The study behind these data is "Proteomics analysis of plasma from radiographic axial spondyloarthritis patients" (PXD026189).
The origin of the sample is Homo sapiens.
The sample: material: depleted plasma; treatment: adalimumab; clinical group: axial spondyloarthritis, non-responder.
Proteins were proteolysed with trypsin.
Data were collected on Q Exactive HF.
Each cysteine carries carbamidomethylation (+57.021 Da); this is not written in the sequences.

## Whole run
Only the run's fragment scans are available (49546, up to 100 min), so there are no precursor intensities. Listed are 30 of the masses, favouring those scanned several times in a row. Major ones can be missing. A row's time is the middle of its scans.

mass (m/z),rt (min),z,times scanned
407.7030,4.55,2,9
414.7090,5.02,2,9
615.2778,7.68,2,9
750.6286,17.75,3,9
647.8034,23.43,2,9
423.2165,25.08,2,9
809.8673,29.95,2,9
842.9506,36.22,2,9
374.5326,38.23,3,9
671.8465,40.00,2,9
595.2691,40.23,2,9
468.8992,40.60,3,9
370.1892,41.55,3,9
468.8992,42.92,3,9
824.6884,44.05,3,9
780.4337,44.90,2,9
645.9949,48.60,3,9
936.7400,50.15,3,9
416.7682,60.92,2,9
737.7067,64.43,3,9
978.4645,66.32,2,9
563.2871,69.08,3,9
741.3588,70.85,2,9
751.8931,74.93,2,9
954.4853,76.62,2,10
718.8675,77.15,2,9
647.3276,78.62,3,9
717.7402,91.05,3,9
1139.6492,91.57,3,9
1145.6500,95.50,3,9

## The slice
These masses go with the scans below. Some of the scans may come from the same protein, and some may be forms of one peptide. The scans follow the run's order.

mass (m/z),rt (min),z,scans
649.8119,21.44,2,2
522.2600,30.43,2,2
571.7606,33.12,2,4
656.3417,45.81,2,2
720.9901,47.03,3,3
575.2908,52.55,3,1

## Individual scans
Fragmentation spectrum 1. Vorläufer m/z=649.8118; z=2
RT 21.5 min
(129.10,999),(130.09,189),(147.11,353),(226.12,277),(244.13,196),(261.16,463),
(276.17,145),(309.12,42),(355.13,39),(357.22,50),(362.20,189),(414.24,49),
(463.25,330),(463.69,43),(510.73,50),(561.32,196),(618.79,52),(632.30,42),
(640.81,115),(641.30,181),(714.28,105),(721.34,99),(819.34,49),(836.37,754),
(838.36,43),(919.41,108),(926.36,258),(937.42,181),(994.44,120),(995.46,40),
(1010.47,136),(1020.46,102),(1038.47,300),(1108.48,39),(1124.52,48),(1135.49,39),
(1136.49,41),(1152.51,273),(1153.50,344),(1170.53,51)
Assignment: RSLGFCDTTNK, 99%
From: Complement C1q subcomponent subunit A (C1QA, P02745)
Peak assignments:
y1	147.11
y2	261.16
y3	362.20
y4	463.25
b3	357.22
b4	414.24
b5	561.32
b6	721.34
b7	836.37
b8	937.42
b9	1038.47
b10	1152.51
y1-H2O	129.10
y1-NH3	130.09
y2-NH3	244.13
y10-H2O	1124.52
b7-NH3	819.34
b8-H2O	919.41
b9-H2O	1020.46
b9-H2O(2+)	510.73
b10-NH3	1135.49
a9	1010.47
p-H2O(2+)	640.81
p-NH3(2+)	641.30
b10-NH3 iso1	1136.49

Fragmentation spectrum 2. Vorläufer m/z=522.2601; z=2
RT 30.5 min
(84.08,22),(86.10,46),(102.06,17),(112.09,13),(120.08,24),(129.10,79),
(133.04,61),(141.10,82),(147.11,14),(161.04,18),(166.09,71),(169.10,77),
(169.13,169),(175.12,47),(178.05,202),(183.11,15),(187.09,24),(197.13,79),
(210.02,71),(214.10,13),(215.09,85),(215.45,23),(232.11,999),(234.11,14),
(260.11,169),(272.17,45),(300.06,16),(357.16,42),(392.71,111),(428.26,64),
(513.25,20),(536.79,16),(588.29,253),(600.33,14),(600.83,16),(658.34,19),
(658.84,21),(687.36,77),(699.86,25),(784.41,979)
Assignment: CVPVCGVPR, 99%
From: Complement C1s subcomponent (C1S, P09871)
Peak assignments:
y1	175.12
y2	272.17
y4	428.26
y5	588.29
y6	687.36
y7	784.41
y7(2+)	392.71
b2	260.11
b3	357.16
a1	133.04
a2	232.11
p-H2O(2+)	513.25
int(VP-CO)	169.13
int(VP)	197.13
imm. R-NH3	112.09

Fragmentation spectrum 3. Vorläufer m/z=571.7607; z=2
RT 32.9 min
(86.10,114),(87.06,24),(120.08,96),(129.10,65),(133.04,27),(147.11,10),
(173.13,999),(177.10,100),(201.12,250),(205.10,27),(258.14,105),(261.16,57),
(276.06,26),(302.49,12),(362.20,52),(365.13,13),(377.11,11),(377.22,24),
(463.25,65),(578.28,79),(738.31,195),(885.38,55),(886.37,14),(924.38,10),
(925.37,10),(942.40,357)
Compared with scan 1, this peptide measures about 156.10 Da lighter. The peaks in common include scan 1's y1, y2, y3 and y4. Shifted by that mass: that scan's b3 to 201.12 (b2 here), b4 to 258.14 (b3 here).
Assignment: SLGFCDTTNK, 99%
From: Complement C1q subcomponent subunit A (C1QA, P02745)
Peak assignments:
y1	147.11
y2	261.16
y3	362.20
y4	463.25
y5	578.28
y6	738.31
y7	885.38
y8	942.40
b2	201.12
b3	258.14
y1-H2O	129.10
y8-H2O	924.38
y8-NH3	925.37
a2	173.13
int(GF-CO)	177.10
int(GF)	205.10
int(CD)	276.06
int(GFC)	365.13
int(CDT)	377.11
imm. L/I	86.10
imm. N	87.06
imm. F	120.08
imm. C(cam)	133.04

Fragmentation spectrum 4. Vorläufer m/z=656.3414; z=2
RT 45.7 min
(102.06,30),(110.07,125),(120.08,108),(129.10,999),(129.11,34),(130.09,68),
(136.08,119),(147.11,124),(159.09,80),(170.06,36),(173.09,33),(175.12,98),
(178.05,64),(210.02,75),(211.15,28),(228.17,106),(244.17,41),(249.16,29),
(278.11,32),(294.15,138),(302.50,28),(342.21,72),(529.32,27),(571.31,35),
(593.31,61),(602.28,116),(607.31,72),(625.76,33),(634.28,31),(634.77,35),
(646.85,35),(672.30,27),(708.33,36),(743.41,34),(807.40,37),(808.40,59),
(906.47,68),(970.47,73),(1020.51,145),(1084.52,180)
Assignment: VKNYVDWIM[+15.9949]K, 99%
From: Complement C1s subcomponent (C1S, P09871)
Peak assignments:
y1	147.11
y2	294.15
y4	593.31
y5	708.33
y6	807.40
y7	970.47
y8	1084.52
b2	228.17
b3	342.21
y1-H2O	129.10
y1-NH3	130.09
y6-CH4SO	743.41
y7-CH4SO	906.47
y8-CH4SO	1020.51
b2-NH3	211.15
imm. Y	136.08
imm. W	159.09

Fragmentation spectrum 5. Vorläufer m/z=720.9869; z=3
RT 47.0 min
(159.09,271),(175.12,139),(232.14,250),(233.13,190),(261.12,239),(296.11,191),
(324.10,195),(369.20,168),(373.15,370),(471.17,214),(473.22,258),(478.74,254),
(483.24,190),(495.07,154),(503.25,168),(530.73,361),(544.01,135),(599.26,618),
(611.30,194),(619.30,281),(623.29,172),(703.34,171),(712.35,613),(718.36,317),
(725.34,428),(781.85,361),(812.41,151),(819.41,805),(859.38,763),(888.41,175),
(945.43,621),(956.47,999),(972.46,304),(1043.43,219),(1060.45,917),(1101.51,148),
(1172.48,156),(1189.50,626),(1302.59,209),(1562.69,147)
Assignment: unknown

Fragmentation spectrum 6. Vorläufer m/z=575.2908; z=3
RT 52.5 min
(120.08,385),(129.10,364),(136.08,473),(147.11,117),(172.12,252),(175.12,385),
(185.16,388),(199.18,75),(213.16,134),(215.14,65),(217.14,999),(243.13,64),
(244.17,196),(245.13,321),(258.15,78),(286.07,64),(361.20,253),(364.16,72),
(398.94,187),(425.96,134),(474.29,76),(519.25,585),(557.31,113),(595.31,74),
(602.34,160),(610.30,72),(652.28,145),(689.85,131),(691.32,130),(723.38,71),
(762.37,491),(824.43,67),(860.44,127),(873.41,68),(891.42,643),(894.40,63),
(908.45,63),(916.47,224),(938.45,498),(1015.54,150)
Assignment: MLTPEHVFIHPGW[+31.9898]K, 40%
From: Complement C1s subcomponent (C1S, P09871), if the peptide is right
Peak assignments:
y1	147.11
y4	519.25
y7	916.47
y8	1015.54
y11(2+)	689.85
b2	245.13
y1-H2O	129.10
b6-H2O	691.32
a2	217.14
int(PEH)	364.16
int(PEHVFI)	723.38
imm. F	120.08

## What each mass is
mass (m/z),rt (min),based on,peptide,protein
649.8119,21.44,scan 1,RSLGFCDTTNK,C1QA
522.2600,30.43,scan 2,CVPVCGVPR,C1S
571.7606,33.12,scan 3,SLGFCDTTNK,C1QA
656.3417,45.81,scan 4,VKNYVDWIM[+15.9949]K,C1S
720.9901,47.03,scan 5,unlabelled,-
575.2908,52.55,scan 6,MLTPEHVFIHPGW[+31.9898]K (only a guess),"C1S, if the peptide is right"

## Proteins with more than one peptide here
- Scans 1 and 3: 2 peptides of Complement C1q subcomponent subunit A (C1QA, P02745). These scans cover residues 185-195 of its 245 residues.
- Scans 2 and 4: 2 peptides of Complement C1s subcomponent (C1S, P09871). These scans cover residues 421-429 and 668-677 of its 688 residues. Scan 6 may belong here too.